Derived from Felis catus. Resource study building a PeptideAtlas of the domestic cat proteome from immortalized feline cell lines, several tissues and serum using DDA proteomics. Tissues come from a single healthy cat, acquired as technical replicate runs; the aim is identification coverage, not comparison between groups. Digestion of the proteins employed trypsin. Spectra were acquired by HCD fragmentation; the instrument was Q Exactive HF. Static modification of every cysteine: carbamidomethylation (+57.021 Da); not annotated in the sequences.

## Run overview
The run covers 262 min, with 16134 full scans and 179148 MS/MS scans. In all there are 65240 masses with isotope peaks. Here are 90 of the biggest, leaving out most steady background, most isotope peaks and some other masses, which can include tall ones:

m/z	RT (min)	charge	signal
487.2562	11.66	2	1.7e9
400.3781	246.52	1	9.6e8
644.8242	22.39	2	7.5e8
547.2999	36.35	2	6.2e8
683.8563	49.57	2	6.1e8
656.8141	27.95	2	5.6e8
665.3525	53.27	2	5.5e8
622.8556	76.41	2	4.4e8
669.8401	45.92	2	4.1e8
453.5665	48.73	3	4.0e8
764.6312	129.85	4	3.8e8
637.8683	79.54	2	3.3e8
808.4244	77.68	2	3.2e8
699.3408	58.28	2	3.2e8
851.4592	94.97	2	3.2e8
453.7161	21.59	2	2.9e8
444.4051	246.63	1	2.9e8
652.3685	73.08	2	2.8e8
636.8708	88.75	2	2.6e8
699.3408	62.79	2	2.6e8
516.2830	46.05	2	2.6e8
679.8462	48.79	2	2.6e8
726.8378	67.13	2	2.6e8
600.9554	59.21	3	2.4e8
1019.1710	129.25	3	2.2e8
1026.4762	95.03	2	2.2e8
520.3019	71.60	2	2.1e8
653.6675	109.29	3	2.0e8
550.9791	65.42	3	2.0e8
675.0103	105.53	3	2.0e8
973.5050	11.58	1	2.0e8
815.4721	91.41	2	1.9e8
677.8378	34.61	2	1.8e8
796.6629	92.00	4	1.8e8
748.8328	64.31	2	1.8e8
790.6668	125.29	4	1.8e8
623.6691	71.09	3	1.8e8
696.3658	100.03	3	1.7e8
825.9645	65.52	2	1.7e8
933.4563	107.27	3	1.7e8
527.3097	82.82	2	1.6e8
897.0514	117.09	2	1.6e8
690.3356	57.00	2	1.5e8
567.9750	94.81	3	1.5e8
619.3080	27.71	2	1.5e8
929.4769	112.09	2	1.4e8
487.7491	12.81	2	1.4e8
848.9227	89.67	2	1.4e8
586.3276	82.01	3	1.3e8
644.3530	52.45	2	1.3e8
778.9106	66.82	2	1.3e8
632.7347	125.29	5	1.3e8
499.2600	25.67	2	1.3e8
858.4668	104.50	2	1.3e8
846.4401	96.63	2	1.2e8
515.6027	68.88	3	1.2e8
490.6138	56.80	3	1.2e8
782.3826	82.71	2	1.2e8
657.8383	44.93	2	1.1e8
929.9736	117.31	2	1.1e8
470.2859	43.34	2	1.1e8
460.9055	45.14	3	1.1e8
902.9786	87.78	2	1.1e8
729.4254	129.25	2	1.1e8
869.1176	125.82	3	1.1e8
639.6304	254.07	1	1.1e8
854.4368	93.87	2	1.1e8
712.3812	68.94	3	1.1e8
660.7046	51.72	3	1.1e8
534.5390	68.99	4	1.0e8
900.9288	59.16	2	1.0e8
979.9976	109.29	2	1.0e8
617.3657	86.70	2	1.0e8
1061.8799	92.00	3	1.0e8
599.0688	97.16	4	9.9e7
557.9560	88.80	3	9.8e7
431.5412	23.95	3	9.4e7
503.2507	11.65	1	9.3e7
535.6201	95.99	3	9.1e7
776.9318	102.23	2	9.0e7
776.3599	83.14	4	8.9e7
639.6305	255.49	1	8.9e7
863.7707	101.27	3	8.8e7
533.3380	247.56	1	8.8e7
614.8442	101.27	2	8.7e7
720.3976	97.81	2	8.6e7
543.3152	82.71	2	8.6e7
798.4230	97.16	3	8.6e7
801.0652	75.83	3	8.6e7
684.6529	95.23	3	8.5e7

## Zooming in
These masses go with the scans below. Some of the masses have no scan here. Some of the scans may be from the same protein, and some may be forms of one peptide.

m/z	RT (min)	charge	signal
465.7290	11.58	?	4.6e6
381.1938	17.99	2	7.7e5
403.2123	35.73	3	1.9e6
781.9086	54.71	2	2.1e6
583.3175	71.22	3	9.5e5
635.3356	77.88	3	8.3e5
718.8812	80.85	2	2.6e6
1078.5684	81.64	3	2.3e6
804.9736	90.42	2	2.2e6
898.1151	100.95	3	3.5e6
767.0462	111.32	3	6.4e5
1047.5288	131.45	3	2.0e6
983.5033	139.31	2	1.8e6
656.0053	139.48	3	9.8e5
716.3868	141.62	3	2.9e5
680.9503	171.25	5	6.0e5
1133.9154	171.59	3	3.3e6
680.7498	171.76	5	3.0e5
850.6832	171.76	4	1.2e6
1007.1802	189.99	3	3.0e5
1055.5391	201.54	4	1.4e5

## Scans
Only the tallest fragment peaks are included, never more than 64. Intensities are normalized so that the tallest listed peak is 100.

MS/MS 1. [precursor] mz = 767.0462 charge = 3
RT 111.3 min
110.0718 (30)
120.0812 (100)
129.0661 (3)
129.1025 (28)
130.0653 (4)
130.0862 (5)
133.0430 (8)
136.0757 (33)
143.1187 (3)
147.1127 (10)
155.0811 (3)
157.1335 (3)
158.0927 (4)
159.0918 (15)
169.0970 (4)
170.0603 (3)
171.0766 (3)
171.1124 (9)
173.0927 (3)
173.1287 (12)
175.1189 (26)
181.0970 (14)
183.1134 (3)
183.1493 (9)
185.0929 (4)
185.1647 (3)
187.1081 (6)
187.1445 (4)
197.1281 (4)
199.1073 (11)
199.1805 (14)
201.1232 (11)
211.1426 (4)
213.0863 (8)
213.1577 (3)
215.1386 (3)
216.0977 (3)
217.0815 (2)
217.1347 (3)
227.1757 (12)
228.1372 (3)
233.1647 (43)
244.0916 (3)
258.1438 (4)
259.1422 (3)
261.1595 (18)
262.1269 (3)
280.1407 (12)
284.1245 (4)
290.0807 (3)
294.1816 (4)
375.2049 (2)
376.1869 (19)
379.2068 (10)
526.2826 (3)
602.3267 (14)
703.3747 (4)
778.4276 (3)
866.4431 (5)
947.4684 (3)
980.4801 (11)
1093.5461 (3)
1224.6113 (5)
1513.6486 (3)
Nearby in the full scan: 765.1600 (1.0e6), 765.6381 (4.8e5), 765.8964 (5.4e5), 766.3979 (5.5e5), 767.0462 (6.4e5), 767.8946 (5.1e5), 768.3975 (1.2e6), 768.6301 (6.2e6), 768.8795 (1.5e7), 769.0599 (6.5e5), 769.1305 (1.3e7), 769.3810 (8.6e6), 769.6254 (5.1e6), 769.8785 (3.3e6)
Candidate: FIDVPTLCEMLNYTPSKDR
Chance of being right: 0.99
Annotated peaks:
- F immonium, 120.0812
- C(cam) immonium, 133.0430
- Y immonium, 136.0757
- y(1)-NH3, 158.0927
- int PT-CO, 171.1124
- y(1), 175.1189
- int PT-H2O, 181.0970
- int PS, 185.0929
- int TL-CO, 187.1445
- int VP, 197.1281
- int PT, 199.1073
- int TL, 215.1386
- a(2), 233.1647
- b(2), 261.1595
- int CE, 290.0807
- b(3), 376.1869
- y(5), 602.3267
- y(6), 703.3747
- y(7), 866.4431
- y(8), 980.4801
- y(10), 1224.6113

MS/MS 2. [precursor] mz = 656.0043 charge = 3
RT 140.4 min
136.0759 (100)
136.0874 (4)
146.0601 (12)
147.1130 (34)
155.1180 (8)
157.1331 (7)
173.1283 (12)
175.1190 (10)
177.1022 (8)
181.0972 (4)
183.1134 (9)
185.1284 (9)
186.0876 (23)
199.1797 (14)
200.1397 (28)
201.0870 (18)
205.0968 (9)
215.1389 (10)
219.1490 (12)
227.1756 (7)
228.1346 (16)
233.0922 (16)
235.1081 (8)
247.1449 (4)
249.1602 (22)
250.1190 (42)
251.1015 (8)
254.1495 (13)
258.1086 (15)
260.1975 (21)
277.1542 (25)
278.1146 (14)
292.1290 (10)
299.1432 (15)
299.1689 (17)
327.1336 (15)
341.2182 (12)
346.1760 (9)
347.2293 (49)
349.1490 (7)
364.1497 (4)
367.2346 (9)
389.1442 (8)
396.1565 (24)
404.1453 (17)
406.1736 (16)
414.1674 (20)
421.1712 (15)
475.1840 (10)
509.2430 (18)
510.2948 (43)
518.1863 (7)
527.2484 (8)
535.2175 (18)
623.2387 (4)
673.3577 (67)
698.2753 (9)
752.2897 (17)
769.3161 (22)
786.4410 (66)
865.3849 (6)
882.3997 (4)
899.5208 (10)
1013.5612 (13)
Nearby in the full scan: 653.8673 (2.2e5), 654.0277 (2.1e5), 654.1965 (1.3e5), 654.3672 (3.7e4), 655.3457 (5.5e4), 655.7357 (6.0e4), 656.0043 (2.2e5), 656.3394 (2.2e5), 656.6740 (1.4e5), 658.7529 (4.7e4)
Candidate: NYQEYALANIIYYSLK
Chance of being right: 0.99
Annotated peaks:
- Y immonium, 136.0759
- y(1), 147.1130
- int AL-CO, 157.1331
- int AL, 185.1284
- int AN, 186.0876
- int II-CO, 199.1797
- int NI-CO, 200.1397
- int II, 227.1756
- int NI, 228.1346
- int YS-H2O, 233.0922
- int YA, 235.1081
- int IY-CO, 249.1602
- a(2), 250.1190
- int YS, 251.1015
- int QE, 258.1086
- y(2), 260.1975
- int IY, 277.1542
- b(2), 278.1146
- int YQ, 292.1290
- int YY, 327.1336
- int NII, 341.2182
- y(3), 347.2293
- int EYA, 364.1497
- b(3)-NH3, 389.1442
- int YYS-H2O, 396.1565
- b(3), 406.1736
- int YYS, 414.1674
- int YQE, 421.1712
- y(4), 510.2948
- b(4)-NH3, 518.1863
- int IYYS, 527.2484
- b(4), 535.2175
- y(5), 673.3577
- b(5), 698.2753
- b(6)-NH3, 752.2897
- b(6), 769.3161
- y(6), 786.4410
- b(7), 882.3997
- y(7), 899.5208
- y(8), 1013.5612

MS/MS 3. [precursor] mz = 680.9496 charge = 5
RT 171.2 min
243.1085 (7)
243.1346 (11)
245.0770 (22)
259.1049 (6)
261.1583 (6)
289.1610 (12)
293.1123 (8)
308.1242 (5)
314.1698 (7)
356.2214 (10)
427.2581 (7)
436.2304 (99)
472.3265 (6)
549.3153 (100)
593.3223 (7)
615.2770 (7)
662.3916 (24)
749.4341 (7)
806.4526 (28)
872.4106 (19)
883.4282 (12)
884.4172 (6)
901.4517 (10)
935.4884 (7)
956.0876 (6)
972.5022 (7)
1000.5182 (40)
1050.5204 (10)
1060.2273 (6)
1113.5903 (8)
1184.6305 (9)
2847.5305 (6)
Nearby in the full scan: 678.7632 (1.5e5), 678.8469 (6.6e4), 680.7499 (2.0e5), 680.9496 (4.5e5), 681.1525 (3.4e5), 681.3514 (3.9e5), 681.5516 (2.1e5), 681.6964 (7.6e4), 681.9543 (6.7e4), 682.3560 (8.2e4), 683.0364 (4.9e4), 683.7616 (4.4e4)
Candidate: KPPTFGDASVIALELLNSGYEFDEGSIIFNR as its M+1 isotope
Chance of being right: 0.70
Other candidates: KPPTFGDASVIALELLN[Deamidated]SGYEFDEGSIIFNR (0.20)
Annotated peaks for the first candidate:
- int LE, 243.1346
- int DE, 245.0770
- int NSG, 259.1049
- int IF, 261.1583
- y(2), 289.1610
- int YE, 293.1123
- int SGY, 308.1242
- int ALE, 314.1698
- int IALE, 427.2581
- y(3), 436.2304
- y(4), 549.3153
- int PPTFGD, 615.2770
- y(5), 662.3916
- y(6), 749.4341
- y(7), 806.4526
- b(9)-H2O, 883.4282
- b(9)-NH3, 884.4172
- b(9), 901.4517
- y(8), 935.4884
- b(10), 1000.5182
- y(9), 1050.5204
- b(11), 1113.5903
- b(12), 1184.6305

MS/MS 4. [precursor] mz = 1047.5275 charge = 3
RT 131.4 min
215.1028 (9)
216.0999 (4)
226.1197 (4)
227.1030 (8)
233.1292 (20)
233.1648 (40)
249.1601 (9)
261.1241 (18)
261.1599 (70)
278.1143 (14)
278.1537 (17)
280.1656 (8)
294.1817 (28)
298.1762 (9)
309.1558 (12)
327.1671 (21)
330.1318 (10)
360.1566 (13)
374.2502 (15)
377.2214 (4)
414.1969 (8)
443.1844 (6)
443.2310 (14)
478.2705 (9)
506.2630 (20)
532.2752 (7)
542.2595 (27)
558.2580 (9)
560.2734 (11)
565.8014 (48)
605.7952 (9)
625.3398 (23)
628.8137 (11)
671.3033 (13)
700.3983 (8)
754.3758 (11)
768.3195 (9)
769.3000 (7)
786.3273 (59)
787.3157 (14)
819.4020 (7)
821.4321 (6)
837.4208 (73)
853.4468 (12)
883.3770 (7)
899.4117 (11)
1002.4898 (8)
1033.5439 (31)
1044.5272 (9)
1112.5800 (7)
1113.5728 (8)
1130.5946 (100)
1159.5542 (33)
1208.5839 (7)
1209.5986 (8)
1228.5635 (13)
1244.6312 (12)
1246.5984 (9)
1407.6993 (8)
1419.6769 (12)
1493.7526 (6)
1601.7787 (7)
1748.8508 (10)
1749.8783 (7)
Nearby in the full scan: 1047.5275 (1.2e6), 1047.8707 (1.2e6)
Candidate: LFLPTQSQEDPYLSIYNPPVPDFTVMK as its M+1 isotope
Chance of being right: 0.99
Annotated peaks:
- int QS, 216.0999
- a(2), 233.1648
- y(2)-NH3, 261.1241
- b(2), 261.1599
- int YN, 278.1143
- y(2), 278.1537
- int PPV, 294.1817
- int NPP, 309.1558
- int PTQ, 327.1671
- int PDF, 360.1566
- b(3), 374.2502
- y(3), 377.2214
- int PTQS, 414.1969
- y(4), 478.2705
- int PPVPD, 506.2630
- int PTQSQ, 542.2595
- int PDFTV, 560.2734
- y(10)^2+, 565.8014
- y(5), 625.3398
- int PTQSQE, 671.3033
- b(6), 700.3983
- y(7)-H2O, 819.4020
- y(7), 837.4208
- y(9), 1033.5439
- b(9), 1044.5272
- y(10)-H2O, 1112.5800
- y(10)-NH3, 1113.5728
- y(10), 1130.5946
- b(10), 1159.5542
- y(11), 1244.6312
- y(12), 1407.6993
- b(12), 1419.6769
- b(14)-H2O, 1601.7787

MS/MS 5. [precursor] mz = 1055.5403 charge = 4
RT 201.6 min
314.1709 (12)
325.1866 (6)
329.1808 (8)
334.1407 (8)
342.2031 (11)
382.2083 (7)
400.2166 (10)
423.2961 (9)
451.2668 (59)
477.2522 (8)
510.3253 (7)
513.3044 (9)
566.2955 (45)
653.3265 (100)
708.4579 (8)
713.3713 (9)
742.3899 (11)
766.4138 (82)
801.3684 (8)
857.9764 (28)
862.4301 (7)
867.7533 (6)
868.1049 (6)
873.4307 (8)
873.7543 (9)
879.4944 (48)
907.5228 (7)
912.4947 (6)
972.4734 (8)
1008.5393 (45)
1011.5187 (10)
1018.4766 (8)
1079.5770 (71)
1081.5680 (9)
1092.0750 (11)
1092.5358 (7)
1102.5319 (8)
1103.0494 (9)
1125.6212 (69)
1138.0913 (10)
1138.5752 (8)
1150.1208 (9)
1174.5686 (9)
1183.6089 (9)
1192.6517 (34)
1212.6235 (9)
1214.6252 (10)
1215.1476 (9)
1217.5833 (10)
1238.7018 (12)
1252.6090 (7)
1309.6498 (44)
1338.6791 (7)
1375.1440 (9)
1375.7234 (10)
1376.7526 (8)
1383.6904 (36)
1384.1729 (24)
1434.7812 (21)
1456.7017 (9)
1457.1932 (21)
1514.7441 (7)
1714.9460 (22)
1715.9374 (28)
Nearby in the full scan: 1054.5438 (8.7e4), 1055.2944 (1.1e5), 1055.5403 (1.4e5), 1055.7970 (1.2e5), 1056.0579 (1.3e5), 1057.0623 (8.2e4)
Candidate: ALSQLAEVEEKIEQ[Deamidated]LHQEQANNDFFLLAELLSDYIR as its M+1 isotope
Chance of being right: 0.15
Other candidates: ALSQLAEVEEKIEQLHQEQANNDFFLLAELLSDYIR as its M+2 isotope (0.15); ALSQLAEVEEKIEQLHQ[Deamidated]EQANNDFFLLAELLSDYIR as its M+1 isotope (0.15); ALSQLAEVEEKIEQLHQEQANN[Deamidated]DFFLLAELLSDYIR as its M+1 isotope (0.15); another sequence or form (0.40)
Annotated peaks for the first candidate:
- int LAE, 314.1709
- int LSQ, 329.1808
- b(4)-H2O, 382.2083
- b(4), 400.2166
- y(3), 451.2668
- b(5), 513.3044
- y(4), 566.2955
- y(5), 653.3265
- b(7), 713.3713
- y(6), 766.4138
- b(23)^3+, 873.7543
- y(7), 879.4944
- y(8), 1008.5393
- y(9), 1079.5770
- b(19)^2+, 1103.0494
- b(20)^2+, 1138.5752
- y(10), 1192.6517
- b(22)^2+, 1252.6090
- b(24)-NH3^2+, 1375.1440
- b(24)^2+, 1383.6904
- y(12)-H2O, 1434.7812
- b(25)^2+, 1457.1932

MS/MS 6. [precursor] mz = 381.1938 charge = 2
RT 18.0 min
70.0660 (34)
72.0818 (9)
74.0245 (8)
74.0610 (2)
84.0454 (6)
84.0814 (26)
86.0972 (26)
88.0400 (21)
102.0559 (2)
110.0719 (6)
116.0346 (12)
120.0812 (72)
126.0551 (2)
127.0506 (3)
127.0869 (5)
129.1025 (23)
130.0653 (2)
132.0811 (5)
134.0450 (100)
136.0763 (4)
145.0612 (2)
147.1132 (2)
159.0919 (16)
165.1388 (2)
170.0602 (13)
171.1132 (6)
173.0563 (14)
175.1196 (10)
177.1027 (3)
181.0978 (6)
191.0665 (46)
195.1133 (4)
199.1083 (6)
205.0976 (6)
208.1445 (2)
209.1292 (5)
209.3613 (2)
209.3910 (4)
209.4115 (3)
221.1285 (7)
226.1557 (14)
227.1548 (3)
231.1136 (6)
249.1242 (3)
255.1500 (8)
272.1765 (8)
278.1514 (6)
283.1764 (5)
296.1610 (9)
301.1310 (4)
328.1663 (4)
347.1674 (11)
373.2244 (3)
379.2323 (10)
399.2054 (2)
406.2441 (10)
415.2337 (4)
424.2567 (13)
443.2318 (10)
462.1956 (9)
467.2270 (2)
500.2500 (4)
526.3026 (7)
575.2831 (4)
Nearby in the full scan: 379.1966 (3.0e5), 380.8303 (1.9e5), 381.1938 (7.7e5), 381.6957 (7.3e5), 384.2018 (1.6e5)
Candidate: KPPTFGD
Chance of being right: 0.95
Annotated peaks:
- P immonium, 70.0660
- T immonium, 74.0610
- K-NH3 immonium, 84.0814
- D immonium, 88.0400
- y(1)-H2O, 116.0346
- F immonium, 120.0812
- y(1), 134.0450
- int PT-CO, 171.1132
- y(2)-H2O, 173.0563
- int FG-CO, 177.1027
- int PT-H2O, 181.0978
- y(2), 191.0665
- int PP, 195.1133
- int PT, 199.1083
- int FG, 205.0976
- b(2)-H2O, 208.1445
- b(2)-NH3, 209.1292
- int TF-CO, 221.1285
- b(2), 226.1557
- int TF-H2O, 231.1136
- int TF, 249.1242
- int PPT-H2O, 278.1514
- int PPT, 296.1610
- b(4)-H2O, 406.2441
- b(4), 424.2567
- int PPTF, 443.2318
- int PPTFG, 500.2500

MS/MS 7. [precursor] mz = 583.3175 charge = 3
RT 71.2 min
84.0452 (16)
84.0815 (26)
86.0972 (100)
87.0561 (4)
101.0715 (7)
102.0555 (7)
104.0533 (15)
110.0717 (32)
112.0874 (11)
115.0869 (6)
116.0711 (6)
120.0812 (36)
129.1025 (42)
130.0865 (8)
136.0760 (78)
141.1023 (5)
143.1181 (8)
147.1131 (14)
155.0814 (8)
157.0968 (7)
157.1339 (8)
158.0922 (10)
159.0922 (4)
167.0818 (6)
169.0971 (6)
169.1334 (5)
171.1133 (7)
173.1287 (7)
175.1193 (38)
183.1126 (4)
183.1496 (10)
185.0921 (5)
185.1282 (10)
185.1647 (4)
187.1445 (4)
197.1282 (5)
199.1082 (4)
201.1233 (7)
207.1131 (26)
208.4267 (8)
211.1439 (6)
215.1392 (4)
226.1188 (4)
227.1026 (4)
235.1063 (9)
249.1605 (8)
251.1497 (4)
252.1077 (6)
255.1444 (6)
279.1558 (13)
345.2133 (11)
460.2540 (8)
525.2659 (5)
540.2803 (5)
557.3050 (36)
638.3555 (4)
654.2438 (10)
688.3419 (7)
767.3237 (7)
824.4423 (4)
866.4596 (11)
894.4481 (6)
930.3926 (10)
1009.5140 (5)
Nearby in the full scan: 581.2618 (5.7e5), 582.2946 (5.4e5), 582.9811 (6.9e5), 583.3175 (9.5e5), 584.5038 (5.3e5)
Candidate: LKEVFSTAALMPGVER
Chance of being right: 0.90
Annotated peaks:
- E-H2O immonium, 84.0452
- K-NH3 immonium, 84.0815
- L/I immonium, 86.0972
- E immonium, 102.0555
- M immonium, 104.0533
- R-NH3 immonium, 112.0874
- F immonium, 120.0812
- y(1)-NH3, 158.0922
- y(1), 175.1193
- y(5)^2+, 279.1558
- y(4), 460.2540
- y(5)-NH3, 540.2803
- y(5), 557.3050
- y(6), 688.3419

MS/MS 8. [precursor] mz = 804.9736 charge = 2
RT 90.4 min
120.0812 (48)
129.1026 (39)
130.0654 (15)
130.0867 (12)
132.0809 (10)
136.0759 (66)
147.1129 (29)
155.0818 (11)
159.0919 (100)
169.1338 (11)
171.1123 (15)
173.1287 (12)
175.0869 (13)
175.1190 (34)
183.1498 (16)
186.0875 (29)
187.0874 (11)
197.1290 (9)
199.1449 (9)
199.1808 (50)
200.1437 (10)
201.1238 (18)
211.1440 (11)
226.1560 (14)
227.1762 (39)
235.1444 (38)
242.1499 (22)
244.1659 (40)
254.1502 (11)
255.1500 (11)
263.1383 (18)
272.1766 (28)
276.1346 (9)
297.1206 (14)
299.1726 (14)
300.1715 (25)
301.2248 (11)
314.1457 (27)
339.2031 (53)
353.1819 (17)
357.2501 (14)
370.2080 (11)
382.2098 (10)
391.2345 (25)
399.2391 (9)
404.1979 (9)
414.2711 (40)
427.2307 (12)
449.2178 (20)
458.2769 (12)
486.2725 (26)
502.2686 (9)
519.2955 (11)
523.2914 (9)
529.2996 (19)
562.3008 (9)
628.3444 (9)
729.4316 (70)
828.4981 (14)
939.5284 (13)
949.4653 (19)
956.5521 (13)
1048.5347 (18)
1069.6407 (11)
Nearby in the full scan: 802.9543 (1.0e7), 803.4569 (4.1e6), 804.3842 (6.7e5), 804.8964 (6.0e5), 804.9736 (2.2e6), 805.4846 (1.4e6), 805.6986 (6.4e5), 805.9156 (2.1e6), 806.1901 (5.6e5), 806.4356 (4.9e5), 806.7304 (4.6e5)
Candidate: LLGQQIQVPIQFPK
Chance of being right: 0.99
Annotated peaks:
- F immonium, 120.0812
- y(1)-H2O, 129.1026
- y(1)-NH3, 130.0867
- y(1), 147.1129
- a(2), 199.1808
- y(2)-H2O, 226.1560
- b(2), 227.1762
- y(2), 244.1659
- int LGQ, 299.1726
- int GQQ, 314.1457
- int PIQ, 339.2031
- int QQI, 370.2080
- y(3), 391.2345
- int LGQQ, 427.2307
- int PIQF, 486.2725
- y(4)-NH3, 502.2686
- y(4), 519.2955
- b(5)-NH3, 523.2914
- y(6), 729.4316
- y(7), 828.4981
- y(8)-NH3, 939.5284
- y(8), 956.5521
- y(9), 1069.6407

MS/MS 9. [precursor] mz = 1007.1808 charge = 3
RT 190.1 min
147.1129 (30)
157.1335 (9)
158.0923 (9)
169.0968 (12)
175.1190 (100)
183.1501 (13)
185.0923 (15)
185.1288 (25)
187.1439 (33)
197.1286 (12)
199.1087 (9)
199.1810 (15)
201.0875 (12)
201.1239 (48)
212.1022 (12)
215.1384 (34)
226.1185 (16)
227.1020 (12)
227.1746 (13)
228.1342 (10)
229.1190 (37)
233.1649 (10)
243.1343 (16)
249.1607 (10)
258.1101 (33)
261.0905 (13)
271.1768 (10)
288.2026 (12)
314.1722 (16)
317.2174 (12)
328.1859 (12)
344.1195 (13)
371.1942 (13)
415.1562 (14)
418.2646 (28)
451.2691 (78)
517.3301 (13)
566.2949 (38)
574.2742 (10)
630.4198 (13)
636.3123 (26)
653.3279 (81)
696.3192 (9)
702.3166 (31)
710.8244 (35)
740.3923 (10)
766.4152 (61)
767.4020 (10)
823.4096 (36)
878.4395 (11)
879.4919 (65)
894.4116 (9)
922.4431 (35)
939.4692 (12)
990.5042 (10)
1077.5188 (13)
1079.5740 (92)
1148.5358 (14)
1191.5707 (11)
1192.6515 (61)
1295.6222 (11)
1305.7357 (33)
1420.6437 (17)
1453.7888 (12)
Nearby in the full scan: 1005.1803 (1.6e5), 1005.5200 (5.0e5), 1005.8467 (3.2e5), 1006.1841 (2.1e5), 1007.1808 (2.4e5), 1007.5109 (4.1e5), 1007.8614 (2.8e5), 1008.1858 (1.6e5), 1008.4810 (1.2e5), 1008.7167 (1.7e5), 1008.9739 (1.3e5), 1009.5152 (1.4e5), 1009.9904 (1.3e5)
Candidate: IEQLHQEQANNDFFLLAELLSDYIR
Chance of being right: 0.99
Annotated peaks:
- int LA-CO, 157.1335
- y(1)-NH3, 158.0923
- y(1), 175.1190
- int LA, 185.1288
- int LL-CO, 199.1810
- int AE, 201.0875
- int LS, 201.1239
- a(2), 215.1384
- int LL, 227.1746
- b(2), 243.1343
- int EQ, 258.1101
- y(2)-NH3, 271.1768
- y(2), 288.2026
- int LAE, 314.1722
- int NND, 344.1195
- b(3), 371.1942
- int ANND, 415.1562
- y(3), 451.2691
- y(4), 566.2949
- y(5), 653.3279
- b(12)-NH3^2+, 702.3166
- b(12)^2+, 710.8244
- y(6), 766.4152
- b(7), 878.4395
- y(7), 879.4919
- b(9), 1077.5188
- y(9), 1079.5740
- b(10), 1191.5707
- y(10), 1192.6515
- y(11), 1305.7357
- b(12), 1420.6437

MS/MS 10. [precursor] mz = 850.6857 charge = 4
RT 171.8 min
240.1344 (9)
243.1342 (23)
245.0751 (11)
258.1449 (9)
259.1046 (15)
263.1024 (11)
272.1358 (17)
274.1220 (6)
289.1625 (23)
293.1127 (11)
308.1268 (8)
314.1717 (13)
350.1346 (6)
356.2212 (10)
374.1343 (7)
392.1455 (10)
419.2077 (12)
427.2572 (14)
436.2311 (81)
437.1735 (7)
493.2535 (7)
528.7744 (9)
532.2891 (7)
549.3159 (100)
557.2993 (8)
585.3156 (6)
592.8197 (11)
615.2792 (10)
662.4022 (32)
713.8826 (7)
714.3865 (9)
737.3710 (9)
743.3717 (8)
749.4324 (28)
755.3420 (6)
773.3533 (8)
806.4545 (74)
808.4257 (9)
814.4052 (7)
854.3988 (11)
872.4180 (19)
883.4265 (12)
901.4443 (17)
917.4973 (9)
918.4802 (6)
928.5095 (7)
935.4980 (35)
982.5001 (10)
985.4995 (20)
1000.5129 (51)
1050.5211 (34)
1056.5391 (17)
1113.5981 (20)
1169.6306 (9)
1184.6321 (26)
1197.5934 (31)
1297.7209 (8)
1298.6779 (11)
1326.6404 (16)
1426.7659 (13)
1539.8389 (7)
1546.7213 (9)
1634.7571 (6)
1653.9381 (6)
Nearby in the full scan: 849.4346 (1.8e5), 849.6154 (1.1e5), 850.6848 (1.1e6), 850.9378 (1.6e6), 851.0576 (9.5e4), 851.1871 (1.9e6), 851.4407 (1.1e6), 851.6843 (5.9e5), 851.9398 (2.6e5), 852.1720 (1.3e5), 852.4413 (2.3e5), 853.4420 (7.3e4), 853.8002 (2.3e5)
Candidate: KPPTFGDASVIALELLNSGYEFDEGSIIFNR
Chance of being right: 0.99
Annotated peaks:
- int ASV-H2O, 240.1344
- int LE, 243.1342
- int DE, 245.0751
- int ASV, 258.1449
- int NSG, 259.1046
- int FD, 263.1024
- y(2)-NH3, 272.1358
- y(2), 289.1625
- int YE, 293.1127
- int SGY, 308.1268
- int ALE, 314.1717
- int GYE, 350.1346
- int LEL, 356.2212
- int EFD-H2O, 374.1343
- int EFD, 392.1455
- y(3)-NH3, 419.2077
- int IALE, 427.2572
- y(3), 436.2311
- y(4)-NH3, 532.2891
- y(4), 549.3159
- b(11)^2+, 557.2993
- b(12)^2+, 592.8197
- int PPTFGD, 615.2792
- y(5), 662.4022
- b(14)^2+, 713.8826
- b(14)^2+ isotope, 714.3865
- b(7), 743.3717
- y(6), 749.4324
- y(7), 806.4545
- b(8), 814.4052
- b(9)-H2O, 883.4265
- b(9), 901.4443
- y(8)-NH3, 918.4802
- y(8), 935.4980
- b(10)-H2O, 982.5001
- b(10), 1000.5129
- y(9), 1050.5211
- b(11), 1113.5981
- b(12), 1184.6321
- y(10), 1197.5934
- b(13), 1297.7209
- y(11), 1326.6404
- b(14), 1426.7659
- b(15), 1539.8389
- y(13), 1546.7213

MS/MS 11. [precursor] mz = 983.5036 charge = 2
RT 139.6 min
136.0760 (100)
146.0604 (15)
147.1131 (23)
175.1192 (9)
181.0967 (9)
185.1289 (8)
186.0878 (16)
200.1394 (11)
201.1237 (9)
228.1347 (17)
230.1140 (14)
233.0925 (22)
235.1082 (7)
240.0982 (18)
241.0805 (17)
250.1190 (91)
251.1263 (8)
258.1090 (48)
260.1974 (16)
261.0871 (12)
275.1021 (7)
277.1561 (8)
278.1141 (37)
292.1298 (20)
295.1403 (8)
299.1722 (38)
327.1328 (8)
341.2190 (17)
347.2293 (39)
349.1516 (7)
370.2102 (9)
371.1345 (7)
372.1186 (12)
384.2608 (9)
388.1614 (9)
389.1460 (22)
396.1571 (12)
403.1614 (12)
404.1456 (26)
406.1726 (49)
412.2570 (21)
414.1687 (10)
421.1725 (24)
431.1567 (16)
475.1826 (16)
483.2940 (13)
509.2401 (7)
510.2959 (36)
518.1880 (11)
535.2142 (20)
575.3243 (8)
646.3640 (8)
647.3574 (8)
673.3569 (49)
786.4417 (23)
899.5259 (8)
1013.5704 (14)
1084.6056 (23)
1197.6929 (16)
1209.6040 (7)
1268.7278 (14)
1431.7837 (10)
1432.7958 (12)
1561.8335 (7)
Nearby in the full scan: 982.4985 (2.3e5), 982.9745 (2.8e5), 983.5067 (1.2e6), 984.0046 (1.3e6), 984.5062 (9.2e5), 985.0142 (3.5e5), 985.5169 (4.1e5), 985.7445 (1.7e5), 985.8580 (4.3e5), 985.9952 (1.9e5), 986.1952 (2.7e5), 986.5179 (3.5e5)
Same neutral mass as scan 2, in a different charge state. Recurring here: that scan's y(1), y(2), y(3), y(4), y(5), y(6), y(7) and y(8).
Candidate: NYQEYALANIIYYSLK
Chance of being right: 0.99
Annotated peaks:
- Y immonium, 136.0760
- y(1), 147.1131
- int AL, 185.1289
- int AN, 186.0878
- int NI-CO, 200.1394
- int SL, 201.1237
- int NI, 228.1347
- int QE-CO, 230.1140
- int YA, 235.1082
- int QE-H2O, 240.0982
- a(2), 250.1190
- int QE, 258.1090
- y(2), 260.1974
- b(2)-NH3, 261.0871
- int IY, 277.1561
- b(2), 278.1141
- int YQ, 292.1298
- int LAN, 299.1722
- int YY, 327.1328
- int NII, 341.2190
- y(3), 347.2293
- int ALAN, 370.2102
- b(3)-H2O, 388.1614
- b(3)-NH3, 389.1460
- int YYS-H2O, 396.1571
- int YQE-H2O, 403.1614
- b(3), 406.1726
- int LANI, 412.2570
- int YYS, 414.1687
- int YQE, 421.1725
- y(4), 510.2959
- b(4)-NH3, 518.1880
- b(4), 535.2142
- y(5), 673.3569
- y(6), 786.4417
- y(7), 899.5259
- y(8), 1013.5704
- y(9), 1084.6056
- y(10), 1197.6929
- y(11), 1268.7278
- y(12), 1431.7837
- y(12) isotope, 1432.7958

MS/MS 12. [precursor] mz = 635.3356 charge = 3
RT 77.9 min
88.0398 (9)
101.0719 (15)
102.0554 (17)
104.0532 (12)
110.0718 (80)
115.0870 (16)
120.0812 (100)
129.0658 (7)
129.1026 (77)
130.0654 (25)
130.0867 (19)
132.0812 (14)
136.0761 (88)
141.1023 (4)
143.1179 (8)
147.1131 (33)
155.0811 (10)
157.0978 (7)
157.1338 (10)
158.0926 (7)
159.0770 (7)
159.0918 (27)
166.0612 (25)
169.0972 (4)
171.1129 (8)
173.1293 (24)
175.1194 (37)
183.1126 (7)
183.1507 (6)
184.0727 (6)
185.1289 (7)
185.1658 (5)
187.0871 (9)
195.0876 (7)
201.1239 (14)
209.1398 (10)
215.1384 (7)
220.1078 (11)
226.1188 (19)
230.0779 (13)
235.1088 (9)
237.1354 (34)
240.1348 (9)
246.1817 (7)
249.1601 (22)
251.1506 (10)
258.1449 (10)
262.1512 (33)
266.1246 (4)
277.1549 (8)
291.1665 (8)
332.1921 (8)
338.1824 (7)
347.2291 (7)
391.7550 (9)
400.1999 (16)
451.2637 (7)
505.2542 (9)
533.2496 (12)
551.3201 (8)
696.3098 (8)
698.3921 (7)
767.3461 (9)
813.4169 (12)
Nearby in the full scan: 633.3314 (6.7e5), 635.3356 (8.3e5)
Candidate: ISIHQTPGSGLDFGFTVK
Chance of being right: 0.90
Annotated peaks:
- D immonium, 88.0398
- Q immonium, 101.0719
- H immonium, 110.0718
- F immonium, 120.0812
- y(1)-H2O, 129.1026
- y(1)-NH3, 130.0867
- y(1), 147.1131
- a(2), 173.1293
- b(2)-H2O, 183.1126
- b(2), 201.1239
- int SGL-H2O, 240.1348
- y(2), 246.1817
- int SGL, 258.1449
- int SIH, 338.1824
- y(3), 347.2291
- b(4), 451.2637
- y(5), 551.3201
- y(6), 698.3921
- y(7), 813.4169

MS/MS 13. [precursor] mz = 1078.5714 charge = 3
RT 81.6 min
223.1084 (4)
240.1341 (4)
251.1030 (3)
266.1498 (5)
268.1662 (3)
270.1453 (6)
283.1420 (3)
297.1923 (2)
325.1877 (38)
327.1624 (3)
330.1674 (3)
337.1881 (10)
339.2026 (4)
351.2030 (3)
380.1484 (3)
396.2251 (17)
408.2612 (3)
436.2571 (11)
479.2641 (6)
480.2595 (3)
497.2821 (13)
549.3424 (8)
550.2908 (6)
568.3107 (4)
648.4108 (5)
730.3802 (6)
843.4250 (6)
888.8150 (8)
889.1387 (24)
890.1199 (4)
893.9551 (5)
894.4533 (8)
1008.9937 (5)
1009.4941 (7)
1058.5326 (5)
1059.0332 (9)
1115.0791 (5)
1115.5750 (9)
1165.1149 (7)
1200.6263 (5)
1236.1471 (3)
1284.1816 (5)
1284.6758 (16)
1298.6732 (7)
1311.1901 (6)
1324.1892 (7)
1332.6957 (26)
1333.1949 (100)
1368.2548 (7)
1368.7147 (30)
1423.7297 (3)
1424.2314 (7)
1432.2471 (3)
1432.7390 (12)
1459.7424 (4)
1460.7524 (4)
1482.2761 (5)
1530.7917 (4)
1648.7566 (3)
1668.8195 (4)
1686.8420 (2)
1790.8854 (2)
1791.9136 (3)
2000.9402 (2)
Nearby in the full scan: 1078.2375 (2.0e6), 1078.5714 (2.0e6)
Candidate: TAPVQAPPAAVIVTETPEPAMTSGVYRPPGAR as its M+2 isotope
Chance of being right: 0.90
Annotated peaks:
- int PAA, 240.1341
- int APP, 266.1498
- int APV, 268.1662
- b(3), 270.1453
- int PVQ, 325.1877
- int VTE, 330.1674
- int APPA, 337.1881
- int PAAV, 339.2026
- b(4)-H2O, 351.2030
- int APVQ, 396.2251
- int PPAAV, 436.2571
- b(5)-H2O, 479.2641
- y(5)-NH3, 480.2595
- y(5), 497.2821
- int PPAAVI, 549.3424
- b(6)-H2O, 550.2908
- b(6), 568.3107
- y(14)^2+, 730.3802
- y(16)^2+, 843.4250
- y(17)^2+, 893.9551
- y(17)^2+ isotope, 894.4533
- y(19)^2+, 1008.9937
- y(19)^2+ isotope, 1009.4941
- y(20)^2+, 1058.5326
- y(20)^2+ isotope, 1059.0332
- y(21)^2+, 1115.0791
- y(21)^2+ isotope, 1115.5750
- y(25)^2+, 1284.1816
- y(25)^2+ isotope, 1284.6758
- y(26)-NH3^2+, 1324.1892
- y(26)^2+, 1332.6957
- y(26)^2+ isotope, 1333.1949
- y(28)-NH3^2+, 1423.7297
- y(28)-NH3^2+ isotope, 1424.2314
- y(28)^2+, 1432.2471
- y(28)^2+ isotope, 1432.7390
- y(14), 1459.7424
- y(14) isotope, 1460.7524
- y(16)-NH3, 1668.8195

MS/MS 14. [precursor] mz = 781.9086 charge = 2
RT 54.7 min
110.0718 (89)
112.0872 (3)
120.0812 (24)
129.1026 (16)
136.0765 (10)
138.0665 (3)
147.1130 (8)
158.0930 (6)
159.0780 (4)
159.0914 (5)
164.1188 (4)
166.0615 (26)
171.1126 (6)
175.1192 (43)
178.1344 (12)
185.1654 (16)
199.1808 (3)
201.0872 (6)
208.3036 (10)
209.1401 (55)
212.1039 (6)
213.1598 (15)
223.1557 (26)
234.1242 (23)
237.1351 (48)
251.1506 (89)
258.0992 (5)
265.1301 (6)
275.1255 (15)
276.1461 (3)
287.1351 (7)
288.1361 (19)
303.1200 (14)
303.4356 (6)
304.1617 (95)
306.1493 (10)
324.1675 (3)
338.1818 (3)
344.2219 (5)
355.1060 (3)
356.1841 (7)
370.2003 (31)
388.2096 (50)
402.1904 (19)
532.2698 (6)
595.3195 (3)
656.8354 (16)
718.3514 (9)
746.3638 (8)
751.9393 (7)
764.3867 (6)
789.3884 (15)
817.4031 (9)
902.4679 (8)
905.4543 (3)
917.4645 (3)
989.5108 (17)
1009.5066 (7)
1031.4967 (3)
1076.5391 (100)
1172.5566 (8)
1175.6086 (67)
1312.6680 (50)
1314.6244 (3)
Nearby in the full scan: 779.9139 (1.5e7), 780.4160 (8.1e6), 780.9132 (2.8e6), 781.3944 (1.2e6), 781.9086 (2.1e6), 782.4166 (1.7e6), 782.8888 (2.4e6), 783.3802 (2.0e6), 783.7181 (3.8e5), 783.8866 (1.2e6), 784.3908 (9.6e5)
Candidate: LHHVSSLAWLDER
Chance of being right: 0.99
Annotated peaks:
- H immonium, 110.0718
- R-NH3 immonium, 112.0872
- y(1)-NH3, 158.0930
- W immonium, 159.0914
- y(1), 175.1192
- int HV-CO, 209.1401
- a(2), 223.1557
- int HV, 237.1351
- b(2), 251.1506
- int HH, 275.1255
- y(2)-NH3, 287.1351
- y(2), 304.1617
- int HVS, 324.1675
- b(3)-H2O, 370.2003
- b(3), 388.2096
- y(4), 532.2698
- y(11)^2+, 656.8354
- y(5), 718.3514
- y(6), 789.3884
- y(7), 902.4679
- y(8), 989.5108
- y(9), 1076.5391
- y(10), 1175.6086
- y(11), 1312.6680

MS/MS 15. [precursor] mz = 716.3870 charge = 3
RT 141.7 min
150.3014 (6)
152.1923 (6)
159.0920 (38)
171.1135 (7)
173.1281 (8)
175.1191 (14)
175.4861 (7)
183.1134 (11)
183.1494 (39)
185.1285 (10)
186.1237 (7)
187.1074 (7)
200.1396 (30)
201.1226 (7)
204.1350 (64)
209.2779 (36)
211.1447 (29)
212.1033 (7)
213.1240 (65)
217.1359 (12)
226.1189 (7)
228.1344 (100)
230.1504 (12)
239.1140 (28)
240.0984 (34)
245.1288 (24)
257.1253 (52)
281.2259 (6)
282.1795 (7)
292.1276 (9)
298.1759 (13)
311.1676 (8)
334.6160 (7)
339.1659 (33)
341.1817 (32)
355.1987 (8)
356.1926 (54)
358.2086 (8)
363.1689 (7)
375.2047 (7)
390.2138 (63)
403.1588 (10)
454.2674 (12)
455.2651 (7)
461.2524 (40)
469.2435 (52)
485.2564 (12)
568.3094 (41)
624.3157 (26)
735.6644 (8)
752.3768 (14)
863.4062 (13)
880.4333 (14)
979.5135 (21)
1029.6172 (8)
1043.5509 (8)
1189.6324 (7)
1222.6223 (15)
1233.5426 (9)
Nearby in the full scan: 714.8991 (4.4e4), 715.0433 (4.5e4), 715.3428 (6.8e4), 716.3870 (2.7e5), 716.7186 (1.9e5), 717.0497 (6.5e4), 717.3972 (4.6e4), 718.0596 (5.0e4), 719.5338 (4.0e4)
Candidate: [Acetyl]-AVQQVFPLSGVVQQYAWGK
Chance of being right: 0.99
Annotated peaks:
- W immonium, 159.0920
- int LS-CO, 173.1281
- int LS-H2O, 183.1134
- int PL-CO, 183.1494
- a(2), 185.1285
- y(2)-H2O, 186.1237
- y(2)-NH3, 187.1074
- int VQ-CO, 200.1396
- int LS, 201.1226
- y(2), 204.1350
- int PL, 211.1447
- b(2), 213.1240
- int FP-CO, 217.1359
- int VQ, 228.1344
- int FP, 245.1288
- int QQ, 257.1253
- int QY, 292.1276
- int PLS, 298.1759
- b(3), 341.1817
- int PLSG, 355.1987
- int VQQ, 356.1926
- int QYA, 363.1689
- int QVF, 375.2047
- y(3), 390.2138
- int PLSGV, 454.2674
- int VQQV, 455.2651
- y(4), 461.2524
- b(4), 469.2435
- b(5), 568.3094
- y(5), 624.3157
- y(6), 752.3768
- y(7)-NH3, 863.4062
- y(7), 880.4333
- y(8), 979.5135
- y(11), 1222.6223

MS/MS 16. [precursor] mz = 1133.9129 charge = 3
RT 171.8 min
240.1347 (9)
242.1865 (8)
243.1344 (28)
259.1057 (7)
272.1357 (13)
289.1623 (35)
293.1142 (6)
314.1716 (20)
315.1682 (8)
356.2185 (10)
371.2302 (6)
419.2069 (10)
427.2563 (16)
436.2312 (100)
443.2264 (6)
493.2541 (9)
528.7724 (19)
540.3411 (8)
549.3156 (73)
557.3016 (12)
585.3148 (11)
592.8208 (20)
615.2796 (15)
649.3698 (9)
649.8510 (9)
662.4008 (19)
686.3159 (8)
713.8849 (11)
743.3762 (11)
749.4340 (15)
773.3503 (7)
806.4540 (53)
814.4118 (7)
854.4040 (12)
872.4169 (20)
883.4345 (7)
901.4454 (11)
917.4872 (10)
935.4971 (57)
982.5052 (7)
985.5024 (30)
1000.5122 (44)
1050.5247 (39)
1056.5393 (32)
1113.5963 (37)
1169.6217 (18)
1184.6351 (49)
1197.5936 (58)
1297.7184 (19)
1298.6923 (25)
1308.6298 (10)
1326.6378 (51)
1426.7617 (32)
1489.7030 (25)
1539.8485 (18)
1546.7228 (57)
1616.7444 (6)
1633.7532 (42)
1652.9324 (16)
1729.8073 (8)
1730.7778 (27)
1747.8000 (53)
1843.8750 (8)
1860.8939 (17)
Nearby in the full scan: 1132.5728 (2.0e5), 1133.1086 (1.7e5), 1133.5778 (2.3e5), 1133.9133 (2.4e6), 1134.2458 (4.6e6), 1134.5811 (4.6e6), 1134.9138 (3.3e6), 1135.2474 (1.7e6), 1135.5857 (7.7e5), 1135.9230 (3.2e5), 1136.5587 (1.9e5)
The same neutral mass as scan 10, in a different charge state and at about the same time. Recurring here: scan 10's y(5), y(6), y(7), y(8), y(9), y(10), y(11) and y(13).
Candidate: KPPTFGDASVIALELLNSGYEFDEGSIIFNR
Chance of being right: 0.99
Annotated peaks:
- int LE, 243.1344
- int NSG, 259.1057
- y(2)-NH3, 272.1357
- y(2), 289.1623
- int YE, 293.1142
- int ALE, 314.1716
- int LNS, 315.1682
- int LEL, 356.2185
- int ASVI, 371.2302
- y(3)-NH3, 419.2069
- int IALE, 427.2563
- y(3), 436.2312
- y(4), 549.3156
- b(11)^2+, 557.3016
- b(12)^2+, 592.8208
- int PPTFGD, 615.2796
- b(13)^2+, 649.3698
- y(5), 662.4008
- b(14)^2+, 713.8849
- b(7), 743.3762
- y(6), 749.4340
- y(7), 806.4540
- b(8), 814.4118
- b(9)-H2O, 883.4345
- b(9), 901.4454
- y(8)-H2O, 917.4872
- y(8), 935.4971
- b(10)-H2O, 982.5052
- b(10), 1000.5122
- y(9), 1050.5247
- b(11), 1113.5963
- b(12), 1184.6351
- y(10), 1197.5936
- b(13), 1297.7184
- y(11)-H2O, 1308.6298
- y(11), 1326.6378
- b(14), 1426.7617
- y(12), 1489.7030
- b(15), 1539.8485
- y(13), 1546.7228
- y(14), 1633.7532
- b(16), 1652.9324
- y(15)-NH3, 1730.7778
- y(15), 1747.8000
- y(16), 1860.8939

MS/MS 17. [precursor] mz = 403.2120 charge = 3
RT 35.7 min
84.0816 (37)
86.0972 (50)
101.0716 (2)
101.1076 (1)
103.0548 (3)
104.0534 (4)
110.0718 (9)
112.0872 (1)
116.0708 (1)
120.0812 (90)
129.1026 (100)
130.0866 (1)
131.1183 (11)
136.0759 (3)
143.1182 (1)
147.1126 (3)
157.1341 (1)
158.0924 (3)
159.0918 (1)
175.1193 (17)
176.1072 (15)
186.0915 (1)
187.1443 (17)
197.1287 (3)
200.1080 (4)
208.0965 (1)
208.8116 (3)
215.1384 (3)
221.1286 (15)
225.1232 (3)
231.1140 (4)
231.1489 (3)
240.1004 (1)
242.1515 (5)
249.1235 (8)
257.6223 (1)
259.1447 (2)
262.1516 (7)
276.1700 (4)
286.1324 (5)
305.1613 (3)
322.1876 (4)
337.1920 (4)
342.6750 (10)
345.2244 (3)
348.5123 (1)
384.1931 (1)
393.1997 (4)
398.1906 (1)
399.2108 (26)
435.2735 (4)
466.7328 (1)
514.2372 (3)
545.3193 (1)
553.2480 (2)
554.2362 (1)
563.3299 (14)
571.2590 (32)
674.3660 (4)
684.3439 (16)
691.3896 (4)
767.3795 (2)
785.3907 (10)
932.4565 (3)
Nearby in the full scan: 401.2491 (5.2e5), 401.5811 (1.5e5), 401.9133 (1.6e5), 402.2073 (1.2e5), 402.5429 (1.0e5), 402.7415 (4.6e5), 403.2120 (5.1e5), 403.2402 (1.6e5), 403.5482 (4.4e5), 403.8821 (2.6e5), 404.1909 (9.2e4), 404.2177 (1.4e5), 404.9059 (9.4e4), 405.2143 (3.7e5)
Candidate: FKFTIGDHSR
Chance of being right: 0.99
Annotated peaks:
- K-NH3 immonium, 84.0816
- L/I immonium, 86.0972
- K immonium, 101.1076
- H immonium, 110.0718
- R-NH3 immonium, 112.0872
- F immonium, 120.0812
- y(1)-NH3, 158.0924
- y(1), 175.1193
- int TI-CO, 187.1443
- int TI-H2O, 197.1287
- y(3)^2+, 200.1080
- int TI, 215.1384
- int FT-CO, 221.1286
- int FT-H2O, 231.1140
- int FT, 249.1235
- y(4)^2+, 257.6223
- b(2)-NH3, 259.1447
- y(2), 262.1516
- b(2), 276.1700
- y(5)^2+, 286.1324
- y(6)^2+, 342.6750
- y(7)-H2O^2+, 384.1931
- y(7)^2+, 393.1997
- y(3), 399.2108
- y(8)^2+, 466.7328
- y(4), 514.2372
- y(5)-H2O, 553.2480
- y(5)-NH3, 554.2362
- y(5), 571.2590
- y(6), 684.3439
- y(7)-H2O, 767.3795
- y(7), 785.3907
- y(8), 932.4565

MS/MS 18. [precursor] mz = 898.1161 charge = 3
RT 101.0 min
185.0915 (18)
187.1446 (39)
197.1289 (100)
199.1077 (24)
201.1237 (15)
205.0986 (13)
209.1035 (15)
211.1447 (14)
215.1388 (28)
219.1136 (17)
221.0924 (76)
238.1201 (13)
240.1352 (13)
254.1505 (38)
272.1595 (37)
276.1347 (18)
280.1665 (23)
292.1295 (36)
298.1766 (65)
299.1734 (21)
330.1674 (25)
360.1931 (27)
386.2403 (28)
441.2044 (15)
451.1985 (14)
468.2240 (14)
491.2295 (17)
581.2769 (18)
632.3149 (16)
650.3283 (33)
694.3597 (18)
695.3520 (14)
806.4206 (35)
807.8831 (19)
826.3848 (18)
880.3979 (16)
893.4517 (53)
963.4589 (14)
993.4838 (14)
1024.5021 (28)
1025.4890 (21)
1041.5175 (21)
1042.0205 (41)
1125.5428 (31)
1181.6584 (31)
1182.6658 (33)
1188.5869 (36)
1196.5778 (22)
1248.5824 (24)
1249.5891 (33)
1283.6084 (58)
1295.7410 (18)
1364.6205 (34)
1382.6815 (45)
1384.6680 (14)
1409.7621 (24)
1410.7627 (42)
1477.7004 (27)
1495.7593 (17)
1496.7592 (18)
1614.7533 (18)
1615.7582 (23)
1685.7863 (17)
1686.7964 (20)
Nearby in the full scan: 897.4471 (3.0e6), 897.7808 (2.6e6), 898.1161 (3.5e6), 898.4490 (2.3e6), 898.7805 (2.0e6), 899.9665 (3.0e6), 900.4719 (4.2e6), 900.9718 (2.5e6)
Candidate: YGAFGLPVTVAHLDGQ[Deamidated]THMLFGSDR as its M+2 isotope
Chance of being right: 0.45
Other candidates: YGAFGLPVTVAHLDGQTHMLFGSDR as its M+3 isotope (0.15); another sequence or form (0.40)
Annotated peaks for the first candidate:
- b(2), 221.0924
- b(3), 292.1295
- y(5), 581.2769
- y(6), 694.3597
- y(14)^2+, 807.8831
- y(19)^2+, 1041.5175
- y(19)^2+ isotope, 1042.0205
- b(24)-H2O^2+, 1249.5891
- y(12), 1364.6205
- y(13), 1477.7004
- y(14), 1614.7533
- y(14) isotope, 1615.7582
- y(15), 1685.7863
- y(15) isotope, 1686.7964

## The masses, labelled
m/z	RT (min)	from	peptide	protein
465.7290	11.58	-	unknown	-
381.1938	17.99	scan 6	KPPTFGD	ATP5F1C
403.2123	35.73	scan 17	FKFTIGDHSR	WDR1
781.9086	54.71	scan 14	LHHVSSLAWLDER	WDR1
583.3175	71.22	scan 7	LKEVFSTAALMPGVER	PUDP
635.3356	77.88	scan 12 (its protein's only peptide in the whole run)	ISIHQTPGSGLDFGFTVK	LMO7 (rests on one peptide)
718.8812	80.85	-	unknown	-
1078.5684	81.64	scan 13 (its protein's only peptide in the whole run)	TAPVQAPPAAVIVTETPEPAMTSGVYRPPGAR as its M+2 isotope	CDV3 (rests on one peptide)
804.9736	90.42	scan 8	LLGQQIQVPIQFPK	GSTK1
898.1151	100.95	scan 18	YGAFGLPVTVAHLDGQ[Deamidated]THMLFGSDR as its M+2 isotope (only a guess)	GSTK1, if the peptide is right
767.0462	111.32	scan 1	FIDVPTLCEMLNYTPSKDR	MPI
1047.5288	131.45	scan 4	LFLPTQSQEDPYLSIYNPPVPDFTVMK as its M+1 isotope	MPI
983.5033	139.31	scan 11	NYQEYALANIIYYSLK	ATP5F1C
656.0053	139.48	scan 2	NYQEYALANIIYYSLK	ATP5F1C
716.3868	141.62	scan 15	[Acetyl]-AVQQVFPLSGVVQQYAWGK	MPI
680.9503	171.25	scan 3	KPPTFGDASVIALELLNSGYEFDEGSIIFNR as its M+1 isotope (uncertain)	ATP5F1C
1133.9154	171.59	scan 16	KPPTFGDASVIALELLNSGYEFDEGSIIFNR	ATP5F1C
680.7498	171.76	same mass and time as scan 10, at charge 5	KPPTFGDASVIALELLNSGYEFDEGSIIFNR	ATP5F1C
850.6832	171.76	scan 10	KPPTFGDASVIALELLNSGYEFDEGSIIFNR	ATP5F1C
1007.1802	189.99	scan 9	IEQLHQEQANNDFFLLAELLSDYIR	SNX1
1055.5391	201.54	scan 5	ALSQLAEVEEKIEQ[Deamidated]LHQEQANNDFFLLAELLSDYIR as its M+1 isotope (only a guess)	SNX1, if the peptide is right

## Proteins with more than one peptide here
- Scans 1, 4 and 15: 3 peptides of Mannose-6-phosphate isomerase (MPI, A0ABI8A0S1). These scans cover residues 2-20 and 302-347 of its 421 residues.
- Scans 2, 3, 6, 10, 11 and 16: 3 peptides of ATP synthase subunit gamma (ATP5F1C, A0ABI7YGW2). These scans cover residues 159-189 and 228-243 of its 298 residues.
- Scans 14 and 17: 2 peptides of WD repeat domain 1 (WDR1, A0ABI7ZXA9). These scans cover residues 181-190 and 576-588 of its 606 residues.